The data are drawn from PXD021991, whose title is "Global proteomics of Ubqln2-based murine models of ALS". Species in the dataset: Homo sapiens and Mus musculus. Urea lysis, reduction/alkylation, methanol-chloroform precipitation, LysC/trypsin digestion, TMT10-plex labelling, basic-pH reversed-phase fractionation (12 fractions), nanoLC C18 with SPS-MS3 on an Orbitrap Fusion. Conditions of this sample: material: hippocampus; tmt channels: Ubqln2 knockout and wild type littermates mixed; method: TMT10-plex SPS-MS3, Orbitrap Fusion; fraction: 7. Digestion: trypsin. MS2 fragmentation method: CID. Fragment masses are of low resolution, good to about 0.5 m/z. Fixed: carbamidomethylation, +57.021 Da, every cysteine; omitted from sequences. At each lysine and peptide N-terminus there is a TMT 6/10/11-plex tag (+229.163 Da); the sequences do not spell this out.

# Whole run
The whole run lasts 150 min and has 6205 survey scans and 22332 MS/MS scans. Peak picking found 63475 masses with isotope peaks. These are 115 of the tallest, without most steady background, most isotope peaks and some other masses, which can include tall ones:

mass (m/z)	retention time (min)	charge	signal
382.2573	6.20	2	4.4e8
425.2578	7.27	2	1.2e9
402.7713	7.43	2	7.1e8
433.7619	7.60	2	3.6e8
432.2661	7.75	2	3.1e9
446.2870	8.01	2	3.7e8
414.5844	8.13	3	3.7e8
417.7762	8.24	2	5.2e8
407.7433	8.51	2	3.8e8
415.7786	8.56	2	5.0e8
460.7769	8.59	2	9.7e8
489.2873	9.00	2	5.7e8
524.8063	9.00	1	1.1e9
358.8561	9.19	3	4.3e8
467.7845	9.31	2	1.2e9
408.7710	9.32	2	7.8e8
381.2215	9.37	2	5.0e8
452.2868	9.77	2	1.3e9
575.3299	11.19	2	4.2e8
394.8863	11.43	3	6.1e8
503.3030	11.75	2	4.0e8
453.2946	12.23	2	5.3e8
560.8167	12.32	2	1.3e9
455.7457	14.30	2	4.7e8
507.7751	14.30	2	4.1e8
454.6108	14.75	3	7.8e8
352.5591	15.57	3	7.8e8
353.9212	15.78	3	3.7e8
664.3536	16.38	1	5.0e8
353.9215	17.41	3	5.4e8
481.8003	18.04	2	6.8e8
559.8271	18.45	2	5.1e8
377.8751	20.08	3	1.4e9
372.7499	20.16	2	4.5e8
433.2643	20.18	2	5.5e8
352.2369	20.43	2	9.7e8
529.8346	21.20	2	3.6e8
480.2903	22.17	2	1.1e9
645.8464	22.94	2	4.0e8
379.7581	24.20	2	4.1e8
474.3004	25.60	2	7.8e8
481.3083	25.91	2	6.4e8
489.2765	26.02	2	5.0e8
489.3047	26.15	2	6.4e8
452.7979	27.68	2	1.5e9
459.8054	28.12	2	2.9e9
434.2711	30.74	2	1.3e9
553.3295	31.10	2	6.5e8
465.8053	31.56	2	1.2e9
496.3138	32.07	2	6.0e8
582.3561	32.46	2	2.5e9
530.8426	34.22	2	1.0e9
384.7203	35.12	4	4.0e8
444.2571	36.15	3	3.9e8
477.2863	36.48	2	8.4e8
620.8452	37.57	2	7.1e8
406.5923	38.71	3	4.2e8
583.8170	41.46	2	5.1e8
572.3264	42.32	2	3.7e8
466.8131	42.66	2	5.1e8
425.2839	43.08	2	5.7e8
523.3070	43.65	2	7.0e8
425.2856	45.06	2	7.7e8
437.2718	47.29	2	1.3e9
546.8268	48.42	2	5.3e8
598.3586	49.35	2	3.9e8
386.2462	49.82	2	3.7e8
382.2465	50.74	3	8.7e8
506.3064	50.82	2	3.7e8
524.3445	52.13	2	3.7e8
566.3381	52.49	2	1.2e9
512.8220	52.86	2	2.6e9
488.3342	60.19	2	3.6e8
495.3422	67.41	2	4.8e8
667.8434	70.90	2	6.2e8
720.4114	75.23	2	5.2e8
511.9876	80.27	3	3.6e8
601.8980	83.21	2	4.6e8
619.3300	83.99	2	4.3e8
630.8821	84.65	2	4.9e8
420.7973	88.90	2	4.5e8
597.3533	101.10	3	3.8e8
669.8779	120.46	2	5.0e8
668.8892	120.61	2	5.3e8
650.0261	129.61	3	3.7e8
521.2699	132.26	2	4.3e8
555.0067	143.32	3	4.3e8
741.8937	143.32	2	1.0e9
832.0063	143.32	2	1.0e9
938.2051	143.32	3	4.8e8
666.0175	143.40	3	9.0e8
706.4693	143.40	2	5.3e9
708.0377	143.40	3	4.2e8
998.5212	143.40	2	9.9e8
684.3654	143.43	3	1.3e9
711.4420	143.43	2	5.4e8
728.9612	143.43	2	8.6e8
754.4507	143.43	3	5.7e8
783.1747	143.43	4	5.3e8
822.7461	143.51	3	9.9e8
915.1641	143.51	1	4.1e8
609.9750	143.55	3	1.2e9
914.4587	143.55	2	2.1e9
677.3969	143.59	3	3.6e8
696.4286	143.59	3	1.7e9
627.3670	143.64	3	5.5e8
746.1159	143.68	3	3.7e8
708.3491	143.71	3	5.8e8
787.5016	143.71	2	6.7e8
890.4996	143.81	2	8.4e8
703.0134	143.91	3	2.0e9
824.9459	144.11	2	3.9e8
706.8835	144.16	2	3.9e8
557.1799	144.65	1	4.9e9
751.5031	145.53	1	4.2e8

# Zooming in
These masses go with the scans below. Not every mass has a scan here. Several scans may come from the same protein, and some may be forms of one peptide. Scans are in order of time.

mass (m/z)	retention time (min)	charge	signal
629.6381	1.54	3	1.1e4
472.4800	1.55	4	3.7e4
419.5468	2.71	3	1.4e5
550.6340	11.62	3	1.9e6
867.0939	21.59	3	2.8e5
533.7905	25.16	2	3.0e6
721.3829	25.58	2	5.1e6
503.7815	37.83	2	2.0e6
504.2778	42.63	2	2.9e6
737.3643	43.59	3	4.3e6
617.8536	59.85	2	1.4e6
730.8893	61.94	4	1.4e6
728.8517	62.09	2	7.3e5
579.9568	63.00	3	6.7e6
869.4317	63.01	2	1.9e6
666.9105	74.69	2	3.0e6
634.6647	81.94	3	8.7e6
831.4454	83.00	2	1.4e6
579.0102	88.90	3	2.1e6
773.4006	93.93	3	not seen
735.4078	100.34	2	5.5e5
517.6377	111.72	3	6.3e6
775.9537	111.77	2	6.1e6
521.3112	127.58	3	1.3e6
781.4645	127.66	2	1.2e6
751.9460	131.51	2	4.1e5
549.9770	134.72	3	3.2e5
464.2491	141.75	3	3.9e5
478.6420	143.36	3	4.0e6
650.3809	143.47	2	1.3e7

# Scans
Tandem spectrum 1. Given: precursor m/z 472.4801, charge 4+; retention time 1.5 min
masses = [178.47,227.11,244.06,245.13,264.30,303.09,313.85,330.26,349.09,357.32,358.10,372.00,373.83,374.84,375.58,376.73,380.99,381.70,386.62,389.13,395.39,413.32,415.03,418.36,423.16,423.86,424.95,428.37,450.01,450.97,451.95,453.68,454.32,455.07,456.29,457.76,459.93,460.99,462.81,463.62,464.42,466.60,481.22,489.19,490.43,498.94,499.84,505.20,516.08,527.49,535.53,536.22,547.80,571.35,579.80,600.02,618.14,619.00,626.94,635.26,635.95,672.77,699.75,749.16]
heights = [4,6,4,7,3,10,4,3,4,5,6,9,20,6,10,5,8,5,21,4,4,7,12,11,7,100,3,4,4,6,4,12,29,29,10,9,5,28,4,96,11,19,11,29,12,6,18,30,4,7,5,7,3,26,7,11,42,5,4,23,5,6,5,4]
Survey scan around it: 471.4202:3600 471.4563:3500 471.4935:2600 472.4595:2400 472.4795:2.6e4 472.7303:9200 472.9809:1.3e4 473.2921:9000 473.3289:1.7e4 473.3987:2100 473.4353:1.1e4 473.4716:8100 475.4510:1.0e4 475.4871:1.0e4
Call: QSVNHQM(+15.99)AQEDAQR, near certain
From: Annexin A7 (Anxa7, Q07076)
Fragment matches:
  303.09 y2
  358.10 b1
  373.83 y6++ or y3
  489.19 y4
  571.35 b8++
  618.14 y5
  619.00 y5 isotope
  635.26 b9++
  699.75 b10++

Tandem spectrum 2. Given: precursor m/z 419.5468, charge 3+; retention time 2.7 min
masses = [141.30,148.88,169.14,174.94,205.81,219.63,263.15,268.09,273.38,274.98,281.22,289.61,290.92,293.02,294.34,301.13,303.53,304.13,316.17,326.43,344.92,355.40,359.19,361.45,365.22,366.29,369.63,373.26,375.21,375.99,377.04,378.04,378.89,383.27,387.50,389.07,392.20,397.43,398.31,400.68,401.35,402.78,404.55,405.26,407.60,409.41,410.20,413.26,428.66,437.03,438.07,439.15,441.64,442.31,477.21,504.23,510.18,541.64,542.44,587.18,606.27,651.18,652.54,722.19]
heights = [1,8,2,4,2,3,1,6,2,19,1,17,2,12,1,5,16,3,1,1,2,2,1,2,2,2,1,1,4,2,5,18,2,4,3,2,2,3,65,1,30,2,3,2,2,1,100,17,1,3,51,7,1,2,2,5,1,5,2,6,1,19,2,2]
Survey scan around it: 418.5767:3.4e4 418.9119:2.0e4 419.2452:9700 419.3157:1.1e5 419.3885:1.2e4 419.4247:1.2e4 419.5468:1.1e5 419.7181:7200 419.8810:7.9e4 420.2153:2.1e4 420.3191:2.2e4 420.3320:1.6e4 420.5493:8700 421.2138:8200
Call: AHPAM(+15.99)EAER, near certain
From: UBA-like domain-containing protein 1 (Ubald1, Q6P3B2)
Fragment matches:
  174.94 y1
  219.63 b2++
  301.13 b1
  303.53 b4++
  304.13 y2
  375.21 y3
  377.04 b5++
  401.35 y7-H2O++
  410.20 y7++ or a2
  438.07 b2
  439.15 b2 isotope
  477.21 b7++
  504.23 y4
  541.64 b8++
  651.18 y5
  722.19 y6

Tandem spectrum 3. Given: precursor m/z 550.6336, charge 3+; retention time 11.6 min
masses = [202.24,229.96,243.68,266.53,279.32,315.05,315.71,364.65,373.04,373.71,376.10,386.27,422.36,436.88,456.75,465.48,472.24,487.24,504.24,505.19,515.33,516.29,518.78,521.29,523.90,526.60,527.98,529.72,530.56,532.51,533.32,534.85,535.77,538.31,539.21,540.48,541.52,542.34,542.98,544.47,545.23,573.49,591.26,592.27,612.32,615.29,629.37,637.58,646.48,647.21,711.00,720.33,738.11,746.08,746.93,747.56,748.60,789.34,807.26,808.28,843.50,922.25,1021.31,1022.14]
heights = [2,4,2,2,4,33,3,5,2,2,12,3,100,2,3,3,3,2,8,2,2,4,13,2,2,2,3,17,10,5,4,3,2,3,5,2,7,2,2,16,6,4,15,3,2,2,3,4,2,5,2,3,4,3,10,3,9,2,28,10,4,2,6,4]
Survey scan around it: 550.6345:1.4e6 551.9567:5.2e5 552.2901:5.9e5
Call: RQDVDSESQK, near certain
From: Zinc finger CCCH domain-containing protein 13 (Zc3h13, E9Q784)
Fragment matches:
  315.05 b3++
  364.65 b4++
  376.10 y1
  386.27 b1
  422.36 b5++
  504.24 y2
  505.19 y2 isotope
  544.47 prec-H2O+++
  591.26 y3
  592.27 y3 isotope
  720.33 y4
  807.26 y5
  808.28 y5 isotope
  843.50 b5
  1021.31 y7
  1022.14 y7 isotope

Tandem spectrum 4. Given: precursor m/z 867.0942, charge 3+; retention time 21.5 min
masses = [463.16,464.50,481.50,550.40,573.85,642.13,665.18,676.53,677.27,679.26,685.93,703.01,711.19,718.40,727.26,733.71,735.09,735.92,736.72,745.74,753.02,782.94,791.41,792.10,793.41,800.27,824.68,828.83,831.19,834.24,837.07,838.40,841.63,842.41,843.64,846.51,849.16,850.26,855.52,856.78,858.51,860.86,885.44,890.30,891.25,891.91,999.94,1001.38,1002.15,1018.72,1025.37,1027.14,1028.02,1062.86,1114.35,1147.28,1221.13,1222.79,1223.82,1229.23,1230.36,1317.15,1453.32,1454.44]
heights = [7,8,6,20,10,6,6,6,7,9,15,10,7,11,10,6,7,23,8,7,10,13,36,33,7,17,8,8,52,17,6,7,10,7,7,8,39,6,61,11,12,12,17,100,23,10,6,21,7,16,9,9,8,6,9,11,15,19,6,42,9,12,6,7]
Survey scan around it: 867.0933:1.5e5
Call: ESQEQPVSDSHQQPNESSK, near certain
From: SPARC-like protein 1 (Sparcl1, P70663)
Fragment matches:
  463.16 y2
  550.40 y3
  573.85 y8++
  642.13 y9++
  679.26 y4
  685.93 y10++
  703.01 b4
  718.40 b11-H2O++
  727.26 b11++
  791.41 b12++
  793.41 y5
  831.19 b5
  855.52 b13++
  885.44 y14++
  890.30 y6
  891.25 y6 isotope
  1001.38 y7-NH3
  1025.37 b16++
  1114.35 b8
  1229.23 b9
  1230.36 b9 isotope

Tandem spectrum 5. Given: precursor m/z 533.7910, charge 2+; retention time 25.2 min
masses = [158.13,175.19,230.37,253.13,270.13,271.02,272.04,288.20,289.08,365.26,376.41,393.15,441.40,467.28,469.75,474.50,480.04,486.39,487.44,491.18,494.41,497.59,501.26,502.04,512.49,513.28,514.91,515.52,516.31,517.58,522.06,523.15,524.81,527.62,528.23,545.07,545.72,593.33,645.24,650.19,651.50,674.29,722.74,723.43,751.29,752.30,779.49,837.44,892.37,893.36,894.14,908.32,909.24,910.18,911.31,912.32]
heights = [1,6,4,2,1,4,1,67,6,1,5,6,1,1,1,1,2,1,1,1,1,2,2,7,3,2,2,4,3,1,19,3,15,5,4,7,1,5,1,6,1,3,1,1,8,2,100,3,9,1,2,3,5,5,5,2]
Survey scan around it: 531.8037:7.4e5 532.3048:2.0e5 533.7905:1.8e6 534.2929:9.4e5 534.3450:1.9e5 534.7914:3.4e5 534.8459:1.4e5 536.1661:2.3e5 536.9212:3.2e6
Call: YEAGEIR, near certain
From: Solute carrier organic anion transporter family member 3A1 (Slco3a1, Q8R3L5)
Fragment matches:
  175.19 y1
  271.02 y2-NH3
  288.20 y2
  393.15 b1
  522.06 b2
  523.15 b2 isotope
  524.81 prec-H2O++
  528.23 y5-NH3
  593.33 b3
  650.19 b4
  674.29 y6
  751.29 a5
  779.49 b5
  892.37 b6
  893.36 b6 isotope

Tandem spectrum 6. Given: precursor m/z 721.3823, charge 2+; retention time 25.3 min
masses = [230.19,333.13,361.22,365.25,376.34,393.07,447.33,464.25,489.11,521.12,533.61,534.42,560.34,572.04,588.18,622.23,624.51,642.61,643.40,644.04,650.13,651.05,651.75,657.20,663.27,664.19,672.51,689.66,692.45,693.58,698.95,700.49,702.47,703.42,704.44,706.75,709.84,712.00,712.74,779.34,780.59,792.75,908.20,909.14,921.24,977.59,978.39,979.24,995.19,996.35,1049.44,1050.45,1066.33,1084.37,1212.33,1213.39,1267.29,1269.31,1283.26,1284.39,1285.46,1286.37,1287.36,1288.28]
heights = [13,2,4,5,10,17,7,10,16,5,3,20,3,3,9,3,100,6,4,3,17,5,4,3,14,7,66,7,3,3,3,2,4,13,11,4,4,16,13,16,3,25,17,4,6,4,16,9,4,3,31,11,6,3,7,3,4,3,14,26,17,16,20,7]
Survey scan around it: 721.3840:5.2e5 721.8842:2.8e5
Call: YAGEEESAK, near certain
From: Calmodulin-regulated spectrin-associated protein 1 (Camsap1, A2AHC3)
Fragment matches:
  365.25 a1
  376.34 y1
  393.07 b1
  447.33 y2
  464.25 b2
  521.12 b3
  534.42 y3
  622.23 a4
  650.13 b4
  651.05 b4 isotope
  663.27 y4
  664.19 y4 isotope
  779.34 b5
  908.20 b6
  909.14 b6 isotope
  921.24 y6
  978.39 y7
  979.24 y7 isotope
  995.19 b7
  1049.44 y8
  1050.45 y8 isotope
  1066.33 b8

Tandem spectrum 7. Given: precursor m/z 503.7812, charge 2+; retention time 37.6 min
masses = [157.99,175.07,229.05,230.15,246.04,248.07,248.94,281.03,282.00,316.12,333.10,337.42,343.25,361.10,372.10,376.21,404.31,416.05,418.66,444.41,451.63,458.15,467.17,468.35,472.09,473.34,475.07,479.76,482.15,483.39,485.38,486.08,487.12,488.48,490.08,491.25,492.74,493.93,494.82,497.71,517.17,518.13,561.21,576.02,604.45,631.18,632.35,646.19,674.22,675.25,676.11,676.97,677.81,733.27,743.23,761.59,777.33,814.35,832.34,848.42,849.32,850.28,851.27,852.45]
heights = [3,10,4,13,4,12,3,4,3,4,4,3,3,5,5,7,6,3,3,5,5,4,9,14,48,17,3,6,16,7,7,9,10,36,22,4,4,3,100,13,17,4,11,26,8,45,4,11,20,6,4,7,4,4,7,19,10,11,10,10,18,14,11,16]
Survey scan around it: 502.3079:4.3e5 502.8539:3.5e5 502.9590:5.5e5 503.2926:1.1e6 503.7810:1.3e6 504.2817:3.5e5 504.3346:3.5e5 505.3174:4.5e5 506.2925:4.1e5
Call: MEALSAR, near certain
From: Calmodulin-regulated spectrin-associated protein 1 (Camsap1, A2AHC3)
Fragment matches:
  157.99 y1-NH3
  175.07 y1
  229.05 y2-NH3
  246.04 y2
  316.12 y3-NH3
  361.10 b1
  472.09 b2-H2O
  490.08 b2
  491.25 b2 isotope
  494.82 prec-H2O++
  517.17 y5
  518.13 y5 isotope
  561.21 b3
  646.19 y6
  674.22 b4
  675.25 b4 isotope
  733.27 a5
  743.23 b5-H2O
  814.35 b6-H2O
  832.34 b6

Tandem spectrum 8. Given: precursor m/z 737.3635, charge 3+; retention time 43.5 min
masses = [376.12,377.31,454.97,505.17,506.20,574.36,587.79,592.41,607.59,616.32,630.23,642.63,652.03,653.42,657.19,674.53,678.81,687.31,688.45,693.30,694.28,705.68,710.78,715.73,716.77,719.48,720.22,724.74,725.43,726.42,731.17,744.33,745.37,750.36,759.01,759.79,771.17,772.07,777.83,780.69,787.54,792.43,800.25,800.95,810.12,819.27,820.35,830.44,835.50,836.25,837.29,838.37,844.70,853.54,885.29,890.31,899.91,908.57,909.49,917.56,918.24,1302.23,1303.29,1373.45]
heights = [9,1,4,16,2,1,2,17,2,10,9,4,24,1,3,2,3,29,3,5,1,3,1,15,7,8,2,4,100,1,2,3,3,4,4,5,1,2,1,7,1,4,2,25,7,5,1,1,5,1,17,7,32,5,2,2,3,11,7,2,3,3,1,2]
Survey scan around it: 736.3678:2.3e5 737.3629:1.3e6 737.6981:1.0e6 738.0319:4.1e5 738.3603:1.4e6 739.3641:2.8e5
Call: ADAGLNNCEGAAGSTSEK, near certain
From: AN1-type zinc finger protein 5 (Zfand5, O88878)
Fragment matches:
  376.12 y1
  377.31 y1 isotope
  505.17 y2
  506.20 y2 isotope
  592.41 y3
  616.32 b10++
  652.03 b11++
  657.19 b5
  687.31 b12++
  693.30 y4
  694.28 y4 isotope
  715.73 b13++
  750.36 b14-H2O++
  800.95 b15-H2O++
  819.27 y6-H2O
  820.35 y6-H2O isotope
  837.29 y6
  838.37 y6 isotope
  844.70 b16-H2O++
  890.31 y7-H2O
  908.57 y7
  909.49 y7 isotope

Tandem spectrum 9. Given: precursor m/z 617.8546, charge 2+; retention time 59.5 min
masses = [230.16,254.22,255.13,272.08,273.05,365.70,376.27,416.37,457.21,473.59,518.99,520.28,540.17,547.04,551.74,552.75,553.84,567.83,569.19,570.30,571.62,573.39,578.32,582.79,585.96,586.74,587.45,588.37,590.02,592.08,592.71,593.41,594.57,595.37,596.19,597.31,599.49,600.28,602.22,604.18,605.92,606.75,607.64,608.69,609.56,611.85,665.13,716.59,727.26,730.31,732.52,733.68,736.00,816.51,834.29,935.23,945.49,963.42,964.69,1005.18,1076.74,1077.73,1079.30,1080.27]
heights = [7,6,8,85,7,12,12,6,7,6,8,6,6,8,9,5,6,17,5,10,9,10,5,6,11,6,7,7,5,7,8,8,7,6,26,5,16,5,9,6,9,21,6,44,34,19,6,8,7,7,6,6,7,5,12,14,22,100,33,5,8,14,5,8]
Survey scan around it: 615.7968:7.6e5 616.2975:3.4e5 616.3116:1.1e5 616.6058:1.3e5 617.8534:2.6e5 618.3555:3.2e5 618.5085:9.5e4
Call: GGILYTEPR, very likely
From: Diacylglycerol lipase-alpha (Dagla, Q6WQJ1)
Fragment matches:
  255.13 y2-NH3
  272.08 y2
  457.21 b3
  570.30 b4
  608.69 prec-H2O++
  665.13 y5
  816.51 b6-H2O
  834.29 b6
  945.49 b7-H2O
  963.42 b7

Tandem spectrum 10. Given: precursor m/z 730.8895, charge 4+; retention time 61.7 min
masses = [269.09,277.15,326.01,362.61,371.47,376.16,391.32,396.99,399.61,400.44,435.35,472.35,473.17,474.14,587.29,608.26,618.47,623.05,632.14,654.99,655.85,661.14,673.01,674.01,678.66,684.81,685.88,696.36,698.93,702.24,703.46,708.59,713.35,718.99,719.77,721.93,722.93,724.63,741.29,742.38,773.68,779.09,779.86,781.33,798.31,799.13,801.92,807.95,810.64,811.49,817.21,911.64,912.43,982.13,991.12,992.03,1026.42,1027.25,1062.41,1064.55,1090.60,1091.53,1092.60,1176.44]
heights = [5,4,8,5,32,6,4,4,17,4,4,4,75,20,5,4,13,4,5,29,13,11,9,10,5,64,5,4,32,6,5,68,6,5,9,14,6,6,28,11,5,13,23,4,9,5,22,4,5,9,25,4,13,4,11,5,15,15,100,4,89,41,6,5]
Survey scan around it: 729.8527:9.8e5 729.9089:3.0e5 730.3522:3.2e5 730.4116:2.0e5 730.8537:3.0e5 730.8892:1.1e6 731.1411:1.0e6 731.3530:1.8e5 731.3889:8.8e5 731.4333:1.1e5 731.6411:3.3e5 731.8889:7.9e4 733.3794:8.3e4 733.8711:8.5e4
Call: QEEPPPGPQRPDPPASAAAGPGNPK, near certain
From: Telomerase RNA component interacting RNase (Trir, Q9D735)
Fragment matches:
  371.47 y5++
  376.16 y1
  435.35 y7++
  473.17 y2
  474.14 y2 isotope
  587.29 y3
  696.36 b4-NH3
  713.35 b4
  721.93 b11++
  741.29 y5
  742.38 y5 isotope
  798.31 y6
  799.13 y6 isotope
  912.43 b15++
  991.12 b17++
  1026.42 b18++
  1062.41 b19++
  1090.60 b20++

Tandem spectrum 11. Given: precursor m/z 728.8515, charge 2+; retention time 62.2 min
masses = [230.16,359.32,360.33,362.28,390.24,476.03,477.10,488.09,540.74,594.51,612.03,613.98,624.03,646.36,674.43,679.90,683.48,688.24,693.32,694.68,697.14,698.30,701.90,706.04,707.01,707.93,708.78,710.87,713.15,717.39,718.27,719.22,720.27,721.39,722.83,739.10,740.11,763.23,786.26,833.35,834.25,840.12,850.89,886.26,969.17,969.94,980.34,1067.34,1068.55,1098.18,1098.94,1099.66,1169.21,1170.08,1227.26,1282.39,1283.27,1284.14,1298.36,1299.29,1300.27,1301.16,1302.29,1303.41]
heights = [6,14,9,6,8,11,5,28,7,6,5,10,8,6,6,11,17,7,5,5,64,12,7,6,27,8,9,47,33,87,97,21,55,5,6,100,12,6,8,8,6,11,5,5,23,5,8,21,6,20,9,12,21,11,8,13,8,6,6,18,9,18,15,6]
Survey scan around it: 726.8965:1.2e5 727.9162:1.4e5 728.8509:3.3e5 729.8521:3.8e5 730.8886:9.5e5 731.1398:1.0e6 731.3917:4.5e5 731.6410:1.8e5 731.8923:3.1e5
Call: CSFDTEEALR, near certain
From: Mesoderm induction early response protein 1 (Mier1, Q5UAK0)
Fragment matches:
  359.32 y3 or y6++
  390.24 b1
  488.09 y4
  624.03 b3
  718.27 y6
  719.22 y6 isotope
  739.10 b4
  740.11 b4 isotope
  833.35 y7
  840.12 b5
  969.17 b6
  980.34 y8
  1067.34 y9
  1098.18 b7
  1169.21 b8
  1170.08 b8 isotope
  1282.39 b9
  1283.27 b9 isotope

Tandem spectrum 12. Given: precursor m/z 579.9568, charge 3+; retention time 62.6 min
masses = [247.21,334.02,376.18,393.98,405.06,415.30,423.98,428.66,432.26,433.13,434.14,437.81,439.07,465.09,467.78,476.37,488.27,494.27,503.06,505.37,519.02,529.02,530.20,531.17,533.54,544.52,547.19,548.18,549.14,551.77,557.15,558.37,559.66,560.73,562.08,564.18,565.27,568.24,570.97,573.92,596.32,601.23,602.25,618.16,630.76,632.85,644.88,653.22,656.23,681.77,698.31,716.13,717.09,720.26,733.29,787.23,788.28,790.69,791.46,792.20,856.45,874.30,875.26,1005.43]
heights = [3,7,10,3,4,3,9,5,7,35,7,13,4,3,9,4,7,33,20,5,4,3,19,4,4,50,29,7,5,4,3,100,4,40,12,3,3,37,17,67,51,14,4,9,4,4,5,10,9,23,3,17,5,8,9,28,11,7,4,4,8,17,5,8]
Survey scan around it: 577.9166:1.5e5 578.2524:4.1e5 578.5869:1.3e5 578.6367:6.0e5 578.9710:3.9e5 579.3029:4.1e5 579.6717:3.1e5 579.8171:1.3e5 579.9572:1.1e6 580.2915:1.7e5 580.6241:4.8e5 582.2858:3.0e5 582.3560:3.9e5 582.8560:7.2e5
Call: EEPAMSMDANGK, near certain
From: Coatomer subunit beta' (Copb2, O55029)
Fragment matches:
  376.18 y1
  433.13 y2
  434.14 y2 isotope
  437.81 b6++
  476.37 y7++
  488.27 b2
  494.27 b7-H2O++
  503.06 b7++
  530.20 y3-NH3
  531.17 y3-NH3 isotope
  547.19 y3
  548.18 y3 isotope
  557.15 a3
  560.73 b8++
  573.92 prec-H2O+++
  596.32 b9++
  601.23 y4-NH3
  602.25 y4-NH3 isotope
  618.16 y4
  653.22 b10++
  656.23 b4
  733.29 y5
  787.23 b5
  788.28 b5 isotope
  874.30 b6
  875.26 b6 isotope
  1005.43 b7

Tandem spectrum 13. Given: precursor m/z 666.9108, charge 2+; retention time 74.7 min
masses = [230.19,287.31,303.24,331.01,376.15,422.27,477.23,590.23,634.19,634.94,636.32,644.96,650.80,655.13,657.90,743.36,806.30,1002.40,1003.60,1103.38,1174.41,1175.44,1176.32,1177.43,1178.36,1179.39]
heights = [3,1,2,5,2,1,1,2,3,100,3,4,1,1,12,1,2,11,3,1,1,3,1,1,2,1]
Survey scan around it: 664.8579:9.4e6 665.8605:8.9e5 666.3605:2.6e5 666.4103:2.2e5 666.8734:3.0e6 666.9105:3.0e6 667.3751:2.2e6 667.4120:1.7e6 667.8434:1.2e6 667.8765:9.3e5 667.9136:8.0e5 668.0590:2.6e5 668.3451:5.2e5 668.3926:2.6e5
Call: TPVSELTK, near certain
From: NEDD4-binding protein 1 (N4bp1, Q6A037)
Fragment matches:
  331.01 b1
  376.15 y1
  477.23 y2
  590.23 y3
  657.90 prec-H2O++
  806.30 y5
  1002.40 y7

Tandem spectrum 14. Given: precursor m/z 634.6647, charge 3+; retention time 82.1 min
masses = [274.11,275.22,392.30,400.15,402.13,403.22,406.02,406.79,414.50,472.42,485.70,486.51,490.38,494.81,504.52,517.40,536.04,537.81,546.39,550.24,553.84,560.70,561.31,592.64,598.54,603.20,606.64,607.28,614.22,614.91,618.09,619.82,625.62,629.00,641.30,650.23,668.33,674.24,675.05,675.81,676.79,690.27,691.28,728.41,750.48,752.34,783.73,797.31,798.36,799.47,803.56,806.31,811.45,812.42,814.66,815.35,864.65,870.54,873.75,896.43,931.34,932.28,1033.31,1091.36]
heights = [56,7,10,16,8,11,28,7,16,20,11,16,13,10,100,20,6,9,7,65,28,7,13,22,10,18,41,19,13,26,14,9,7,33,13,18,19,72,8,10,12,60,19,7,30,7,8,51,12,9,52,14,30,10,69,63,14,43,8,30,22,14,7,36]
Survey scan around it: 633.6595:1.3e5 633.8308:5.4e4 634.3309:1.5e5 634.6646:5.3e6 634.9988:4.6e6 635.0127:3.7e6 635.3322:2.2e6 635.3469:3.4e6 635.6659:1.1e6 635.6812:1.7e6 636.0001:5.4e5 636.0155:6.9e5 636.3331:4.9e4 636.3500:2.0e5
Call: TMVLHCQLSAEEVR, near certain
From: Phospholipid transfer protein C2CD2L (C2cd2l, Q80X80)
Fragment matches:
  274.11 y2
  402.13 y7++
  403.22 y3
  486.51 b6++
  546.39 y9++
  550.24 b7++
  561.31 b3
  603.20 y5
  606.64 b8++
  614.91 y10++
  629.00 prec-H2O+++
  641.30 b9-H2O++
  650.23 b9++
  674.24 b4
  675.05 b4 isotope
  676.79 b10-H2O++
  690.27 y6
  691.28 y6 isotope
  750.48 b11++
  803.56 y7
  811.45 b5
  812.42 b5 isotope
  814.66 b12++
  864.65 b13++
  931.34 y8
  932.28 y8 isotope
  1091.36 y9

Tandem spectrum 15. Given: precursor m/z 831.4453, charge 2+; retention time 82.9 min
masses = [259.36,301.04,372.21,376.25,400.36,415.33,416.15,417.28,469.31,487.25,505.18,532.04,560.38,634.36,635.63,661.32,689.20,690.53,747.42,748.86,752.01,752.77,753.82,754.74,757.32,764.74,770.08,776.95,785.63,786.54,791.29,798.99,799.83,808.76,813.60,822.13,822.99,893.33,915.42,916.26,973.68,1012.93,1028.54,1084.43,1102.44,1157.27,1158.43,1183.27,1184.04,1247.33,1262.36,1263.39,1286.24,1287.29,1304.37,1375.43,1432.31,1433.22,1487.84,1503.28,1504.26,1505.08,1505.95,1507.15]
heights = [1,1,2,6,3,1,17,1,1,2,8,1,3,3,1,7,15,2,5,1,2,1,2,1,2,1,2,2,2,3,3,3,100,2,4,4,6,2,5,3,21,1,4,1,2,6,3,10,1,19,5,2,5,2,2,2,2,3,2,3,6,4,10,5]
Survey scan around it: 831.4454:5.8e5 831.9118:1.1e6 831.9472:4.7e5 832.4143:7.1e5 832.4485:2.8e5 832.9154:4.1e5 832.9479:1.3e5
Call: GICEPELEEK, near certain
From: NEDD4-binding protein 1 (N4bp1, Q6A037)
Fragment matches:
  376.25 y1
  400.36 b2
  505.18 y2
  560.38 b3
  634.36 y3
  661.32 a4
  689.20 b4
  747.42 y4
  786.54 b5
  915.42 b6
  916.26 b6 isotope
  973.68 y6
  1028.54 b7

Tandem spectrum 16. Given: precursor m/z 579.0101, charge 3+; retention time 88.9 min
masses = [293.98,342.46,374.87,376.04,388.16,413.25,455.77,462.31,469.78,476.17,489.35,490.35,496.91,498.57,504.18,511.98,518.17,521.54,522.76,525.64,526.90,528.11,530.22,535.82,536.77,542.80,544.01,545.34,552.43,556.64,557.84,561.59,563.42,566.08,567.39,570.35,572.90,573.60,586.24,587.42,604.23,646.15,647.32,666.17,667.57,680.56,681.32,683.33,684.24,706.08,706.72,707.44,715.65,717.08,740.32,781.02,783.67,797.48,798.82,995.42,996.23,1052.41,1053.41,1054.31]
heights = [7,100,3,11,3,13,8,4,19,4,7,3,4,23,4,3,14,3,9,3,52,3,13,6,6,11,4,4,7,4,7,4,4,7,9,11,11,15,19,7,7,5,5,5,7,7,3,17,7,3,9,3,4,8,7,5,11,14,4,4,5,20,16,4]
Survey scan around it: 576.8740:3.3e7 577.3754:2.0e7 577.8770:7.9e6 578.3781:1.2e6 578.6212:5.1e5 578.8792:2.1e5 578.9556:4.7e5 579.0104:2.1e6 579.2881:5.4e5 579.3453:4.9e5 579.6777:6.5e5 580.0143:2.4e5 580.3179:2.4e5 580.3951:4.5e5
Call: LHSEELGGPPLK, near certain
From: NGFI-A-binding protein 2 (Nab2, Q61127)
Fragment matches:
  342.46 y4++
  376.04 y1
  413.25 b5++
  455.77 y7++
  469.78 b6++
  498.57 b7++
  526.90 b8++
  567.39 b3
  572.90 prec-H2O+++
  586.24 y3
  587.42 y3 isotope
  683.33 y4
  684.24 y4 isotope
  740.32 y5
  797.48 y6
  995.42 b7
  1052.41 b8
  1053.41 b8 isotope

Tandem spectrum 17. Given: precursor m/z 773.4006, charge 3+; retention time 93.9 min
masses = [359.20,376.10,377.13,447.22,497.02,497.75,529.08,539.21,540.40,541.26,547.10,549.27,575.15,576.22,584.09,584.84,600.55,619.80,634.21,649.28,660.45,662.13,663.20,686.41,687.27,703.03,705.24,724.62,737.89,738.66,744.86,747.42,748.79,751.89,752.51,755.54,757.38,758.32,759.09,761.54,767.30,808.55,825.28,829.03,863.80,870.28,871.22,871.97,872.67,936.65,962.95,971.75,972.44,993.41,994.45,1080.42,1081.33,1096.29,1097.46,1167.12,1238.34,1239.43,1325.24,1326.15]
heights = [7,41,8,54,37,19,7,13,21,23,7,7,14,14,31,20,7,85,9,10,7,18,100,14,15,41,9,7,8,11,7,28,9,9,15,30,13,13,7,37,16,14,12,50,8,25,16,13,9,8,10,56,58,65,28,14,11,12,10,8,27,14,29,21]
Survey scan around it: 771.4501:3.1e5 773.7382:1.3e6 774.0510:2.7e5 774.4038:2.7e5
Call: EPADLDPEAASPAYSQAK, near certain
From: Isoform 6 of Unconventional myosin-XVIIIa (Myo18a, Q9JMH9-6)
Fragment matches:
  376.10 y1
  377.13 y1 isotope
  447.22 y2
  497.02 y7++
  575.15 y3
  576.22 y9++
  584.09 b9++
  619.80 b10++
  662.13 y4
  663.20 b11++
  703.03 b12-H2O++
  724.62 y12++
  747.42 b13++
  767.30 prec-H2O+++
  825.28 y5
  829.03 b14++
  870.28 b6
  871.22 b6 isotope
  872.67 b15++
  936.65 b16++
  962.95 b17-H2O++
  972.44 b17++
  993.41 y7
  994.45 y7 isotope
  1080.42 y8
  1081.33 y8 isotope
  1096.29 b8
  1097.46 b8 isotope
  1238.34 b10
  1239.43 b10 isotope

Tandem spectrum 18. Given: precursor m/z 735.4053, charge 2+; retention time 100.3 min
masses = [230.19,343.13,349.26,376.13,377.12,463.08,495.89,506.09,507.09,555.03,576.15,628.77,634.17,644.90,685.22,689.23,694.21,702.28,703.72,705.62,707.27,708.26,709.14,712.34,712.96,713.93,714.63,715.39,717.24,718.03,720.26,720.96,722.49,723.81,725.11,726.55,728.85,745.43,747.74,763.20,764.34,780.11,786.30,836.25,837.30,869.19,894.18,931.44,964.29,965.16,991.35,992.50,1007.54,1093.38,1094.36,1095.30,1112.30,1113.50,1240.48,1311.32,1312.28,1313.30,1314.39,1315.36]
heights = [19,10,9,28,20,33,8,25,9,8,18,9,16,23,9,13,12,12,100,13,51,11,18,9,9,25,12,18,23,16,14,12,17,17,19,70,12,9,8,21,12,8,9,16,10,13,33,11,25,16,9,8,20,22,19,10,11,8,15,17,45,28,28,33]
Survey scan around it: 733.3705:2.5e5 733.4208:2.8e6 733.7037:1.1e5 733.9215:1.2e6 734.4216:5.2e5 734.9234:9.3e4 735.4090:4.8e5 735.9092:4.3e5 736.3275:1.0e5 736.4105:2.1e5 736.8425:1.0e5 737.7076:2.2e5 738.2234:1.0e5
Call: FEQEMLSK, near certain
From: STE20-like serine/threonine-protein kinase (Slk, O54988)
Fragment matches:
  376.13 y1
  463.08 y2
  506.09 b2
  507.09 b2 isotope
  576.15 y3
  634.17 b3
  689.23 y4-H2O
  707.27 y4
  708.26 y4 isotope
  726.55 prec-H2O++
  763.20 b4
  764.34 b4 isotope
  836.25 y5
  837.30 y5 isotope
  894.18 b5
  964.29 y6
  965.16 y6 isotope
  1093.38 y7

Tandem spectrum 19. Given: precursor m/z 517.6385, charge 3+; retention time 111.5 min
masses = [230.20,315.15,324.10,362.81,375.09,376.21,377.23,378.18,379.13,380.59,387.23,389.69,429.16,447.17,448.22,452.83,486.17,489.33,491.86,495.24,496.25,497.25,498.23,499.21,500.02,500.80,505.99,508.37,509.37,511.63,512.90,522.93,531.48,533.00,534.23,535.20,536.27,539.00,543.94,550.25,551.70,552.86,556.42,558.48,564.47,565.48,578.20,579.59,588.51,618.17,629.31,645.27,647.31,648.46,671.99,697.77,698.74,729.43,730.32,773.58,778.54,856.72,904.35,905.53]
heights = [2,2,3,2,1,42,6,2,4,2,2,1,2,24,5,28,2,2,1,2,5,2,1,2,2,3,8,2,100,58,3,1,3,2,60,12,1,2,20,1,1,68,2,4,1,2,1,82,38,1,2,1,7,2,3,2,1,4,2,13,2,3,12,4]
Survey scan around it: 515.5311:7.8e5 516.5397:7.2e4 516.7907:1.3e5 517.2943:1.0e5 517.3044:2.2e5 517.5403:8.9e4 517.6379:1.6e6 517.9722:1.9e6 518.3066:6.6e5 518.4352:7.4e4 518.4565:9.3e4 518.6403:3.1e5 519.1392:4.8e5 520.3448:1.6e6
Call: QSLSQMLSAK, near certain
From: Coatomer subunit beta (Copb1, Q9JIF7)
Fragment matches:
  324.10 y4++
  376.21 y1
  377.23 y1 isotope
  447.17 y2
  448.22 y2 isotope
  452.83 b6++
  509.37 b7++
  511.63 prec-H2O+++
  534.23 y3
  535.20 y3 isotope
  543.94 b8-H2O++
  552.86 b8++
  588.51 b9++
  629.31 y4-H2O
  647.31 y4
  648.46 y4 isotope
  904.35 b6
  905.53 b6 isotope

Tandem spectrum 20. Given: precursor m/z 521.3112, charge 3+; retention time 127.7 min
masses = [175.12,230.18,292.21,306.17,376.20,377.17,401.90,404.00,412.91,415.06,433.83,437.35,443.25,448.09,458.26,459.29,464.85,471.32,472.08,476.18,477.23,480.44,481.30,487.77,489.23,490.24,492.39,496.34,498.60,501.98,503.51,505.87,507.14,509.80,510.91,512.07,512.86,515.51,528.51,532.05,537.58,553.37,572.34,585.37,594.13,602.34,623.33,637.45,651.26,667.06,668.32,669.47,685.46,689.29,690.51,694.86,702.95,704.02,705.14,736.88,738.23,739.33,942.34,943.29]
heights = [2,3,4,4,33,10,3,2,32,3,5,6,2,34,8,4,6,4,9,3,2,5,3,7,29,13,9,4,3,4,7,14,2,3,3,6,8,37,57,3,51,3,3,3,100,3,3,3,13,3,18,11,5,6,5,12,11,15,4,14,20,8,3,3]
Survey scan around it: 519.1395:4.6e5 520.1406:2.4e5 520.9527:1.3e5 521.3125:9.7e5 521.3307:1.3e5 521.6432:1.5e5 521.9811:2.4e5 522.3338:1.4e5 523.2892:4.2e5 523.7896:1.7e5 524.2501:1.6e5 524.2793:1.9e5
Call: GDTGEIASLLK, very likely
From: NGFI-A-binding protein 2 (Nab2, Q61127)
Fragment matches:
  376.20 y1
  377.17 y1 isotope
  489.23 y2
  501.98 y7++
  515.51 prec-H2O+++
  528.51 b9-H2O++
  537.58 b9++
  594.13 b10++
  602.34 y3
  689.29 b5

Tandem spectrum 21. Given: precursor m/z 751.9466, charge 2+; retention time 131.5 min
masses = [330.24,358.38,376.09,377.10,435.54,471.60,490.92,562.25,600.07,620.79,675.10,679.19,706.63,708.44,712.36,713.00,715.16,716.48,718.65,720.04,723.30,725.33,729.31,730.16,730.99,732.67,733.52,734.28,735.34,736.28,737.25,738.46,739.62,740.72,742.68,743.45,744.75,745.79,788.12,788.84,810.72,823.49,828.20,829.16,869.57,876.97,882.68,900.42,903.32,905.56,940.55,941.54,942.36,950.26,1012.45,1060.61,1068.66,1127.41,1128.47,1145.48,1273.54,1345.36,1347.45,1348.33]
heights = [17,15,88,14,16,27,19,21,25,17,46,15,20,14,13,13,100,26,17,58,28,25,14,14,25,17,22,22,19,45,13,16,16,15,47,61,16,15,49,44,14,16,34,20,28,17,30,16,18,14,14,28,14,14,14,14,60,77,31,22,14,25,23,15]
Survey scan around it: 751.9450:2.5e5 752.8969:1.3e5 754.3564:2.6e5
Call: QLEDLLADK, near certain
From: Unc-13 homolog B (Unc13b, A0A140LHX5)
Fragment matches:
  330.24 a1
  376.09 y1
  377.10 y1 isotope
  490.92 y2
  562.25 y3
  600.07 b3
  675.10 y4
  715.16 b4
  742.68 prec-H2O++
  788.12 y5
  828.20 b5
  829.16 b5 isotope
  903.32 y6
  941.54 b6
  942.36 b6 isotope
  1012.45 b7
  1127.41 b8
  1128.47 b8 isotope
  1145.48 y8

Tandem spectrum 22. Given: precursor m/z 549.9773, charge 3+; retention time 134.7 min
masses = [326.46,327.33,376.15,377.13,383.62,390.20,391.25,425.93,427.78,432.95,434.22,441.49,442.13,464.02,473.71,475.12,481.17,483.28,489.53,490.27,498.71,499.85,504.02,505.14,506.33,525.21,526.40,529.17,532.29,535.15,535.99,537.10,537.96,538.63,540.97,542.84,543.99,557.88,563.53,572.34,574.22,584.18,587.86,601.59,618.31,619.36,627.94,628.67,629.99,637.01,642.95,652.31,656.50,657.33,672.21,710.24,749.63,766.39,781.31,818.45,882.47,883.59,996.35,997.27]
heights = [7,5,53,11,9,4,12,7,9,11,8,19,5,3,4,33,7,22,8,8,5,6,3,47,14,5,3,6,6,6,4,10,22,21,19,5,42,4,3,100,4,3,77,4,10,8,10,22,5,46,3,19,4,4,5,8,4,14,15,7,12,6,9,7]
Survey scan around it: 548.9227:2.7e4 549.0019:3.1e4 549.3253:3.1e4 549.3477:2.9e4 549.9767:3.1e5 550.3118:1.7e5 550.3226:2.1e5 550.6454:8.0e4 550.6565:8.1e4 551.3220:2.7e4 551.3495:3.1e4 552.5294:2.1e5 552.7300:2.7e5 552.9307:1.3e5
Call: IFQYTNFEK, near certain
From: Geranylgeranyl transferase type-1 subunit beta (Pggt1b, Q8BUY9)
Fragment matches:
  376.15 y1
  377.13 y1 isotope
  383.62 y4++
  391.25 b4++
  432.95 b5-H2O++
  434.22 y5++
  441.49 b5++
  490.27 b2
  498.71 b6++
  505.14 y2
  506.33 y2 isotope
  543.99 prec-H2O+++
  572.34 b7++
  618.31 b3
  627.94 b8-H2O++
  637.01 b8++
  652.31 y3
  766.39 y4
  781.31 b4
  882.47 b5
  883.59 b5 isotope
  996.35 b6
  997.27 b6 isotope

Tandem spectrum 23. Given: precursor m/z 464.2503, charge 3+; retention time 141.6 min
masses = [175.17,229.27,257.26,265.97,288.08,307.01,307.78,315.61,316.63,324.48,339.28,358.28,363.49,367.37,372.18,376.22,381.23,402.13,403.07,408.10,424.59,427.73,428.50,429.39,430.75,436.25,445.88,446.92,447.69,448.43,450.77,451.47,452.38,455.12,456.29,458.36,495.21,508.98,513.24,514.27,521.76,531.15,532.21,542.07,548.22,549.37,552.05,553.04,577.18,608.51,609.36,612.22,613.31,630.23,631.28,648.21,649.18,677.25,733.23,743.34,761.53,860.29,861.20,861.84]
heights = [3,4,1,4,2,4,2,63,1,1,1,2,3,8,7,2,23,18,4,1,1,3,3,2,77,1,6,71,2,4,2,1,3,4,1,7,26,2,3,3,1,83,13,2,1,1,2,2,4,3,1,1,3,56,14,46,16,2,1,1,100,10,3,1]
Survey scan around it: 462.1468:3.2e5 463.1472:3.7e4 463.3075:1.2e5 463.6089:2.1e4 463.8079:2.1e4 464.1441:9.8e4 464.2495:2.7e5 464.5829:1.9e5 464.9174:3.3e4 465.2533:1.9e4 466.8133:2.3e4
Call: HEEHVQNIR, toss-up
From: C2 domain-containing protein 3 (C2cd3, Q52KB6), if the peptide is right
Fragment matches:
  175.17 y1
  265.97 y4++
  315.61 y5++
  367.37 b1
  402.13 y3
  403.07 y3 isotope
  448.43 y7++
  458.36 prec-H2O+++
  495.21 b6++

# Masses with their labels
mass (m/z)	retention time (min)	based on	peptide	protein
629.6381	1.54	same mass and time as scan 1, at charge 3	QSVNHQM(+15.99)AQEDAQR	Anxa7
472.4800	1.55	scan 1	QSVNHQM(+15.99)AQEDAQR	Anxa7
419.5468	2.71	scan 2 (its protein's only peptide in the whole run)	AHPAM(+15.99)EAER	Ubald1 (rests on one peptide)
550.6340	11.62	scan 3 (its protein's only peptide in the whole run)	RQDVDSESQK	Zc3h13 (rests on one peptide)
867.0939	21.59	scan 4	ESQEQPVSDSHQQPNESSK	Sparcl1
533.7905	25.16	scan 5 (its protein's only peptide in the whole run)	YEAGEIR	Slco3a1 (rests on one peptide)
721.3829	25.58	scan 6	YAGEEESAK	Camsap1
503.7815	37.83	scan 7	MEALSAR	Camsap1
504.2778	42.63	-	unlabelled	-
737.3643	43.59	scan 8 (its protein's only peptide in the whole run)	ADAGLNNCEGAAGSTSEK	Zfand5 (rests on one peptide)
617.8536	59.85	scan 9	GGILYTEPR	Dagla
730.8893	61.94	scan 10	QEEPPPGPQRPDPPASAAAGPGNPK	Trir
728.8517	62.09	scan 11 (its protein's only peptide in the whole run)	CSFDTEEALR	Mier1 (rests on one peptide)
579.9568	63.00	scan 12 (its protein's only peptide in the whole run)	EEPAMSMDANGK	Copb2 (rests on one peptide)
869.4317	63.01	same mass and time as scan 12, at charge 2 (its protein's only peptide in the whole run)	EEPAMSMDANGK	Copb2 (rests on one peptide)
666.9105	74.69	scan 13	TPVSELTK	N4bp1
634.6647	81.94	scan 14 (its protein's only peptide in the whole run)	TMVLHCQLSAEEVR	C2cd2l (rests on one peptide)
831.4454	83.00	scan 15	GICEPELEEK	N4bp1
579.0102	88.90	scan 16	LHSEELGGPPLK	Nab2
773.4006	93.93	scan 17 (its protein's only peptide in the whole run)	EPADLDPEAASPAYSQAK	Myo18a (rests on one peptide)
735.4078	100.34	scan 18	FEQEMLSK	Slk
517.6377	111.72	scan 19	QSLSQMLSAK	Copb1
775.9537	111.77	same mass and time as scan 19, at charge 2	QSLSQMLSAK	Copb1
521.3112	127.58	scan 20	GDTGEIASLLK	Nab2
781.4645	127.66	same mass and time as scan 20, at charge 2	GDTGEIASLLK	Nab2
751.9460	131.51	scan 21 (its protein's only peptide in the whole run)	QLEDLLADK	Unc13b (rests on one peptide)
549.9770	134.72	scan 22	IFQYTNFEK	Pggt1b
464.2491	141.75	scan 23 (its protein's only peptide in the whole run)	HEEHVQNIR (uncertain)	C2cd3, if the peptide is right (rests on one peptide)
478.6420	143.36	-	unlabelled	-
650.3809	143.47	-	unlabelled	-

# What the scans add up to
- Scans 6 and 7: 2 peptides of Calmodulin-regulated spectrin-associated protein 1 (Camsap1, A2AHC3). These scans cover residues 760-768 and 895-901 of its 1581 residues.
- Scans 13 and 15: 2 peptides of NEDD4-binding protein 1 (N4bp1, Q6A037). These scans cover residues 71-80 and 241-248 of its 893 residues.
- Scans 16 and 20: 2 peptides of NGFI-A-binding protein 2 (Nab2, Q61127). These scans cover residues 259-269 and 365-376 of its 525 residues.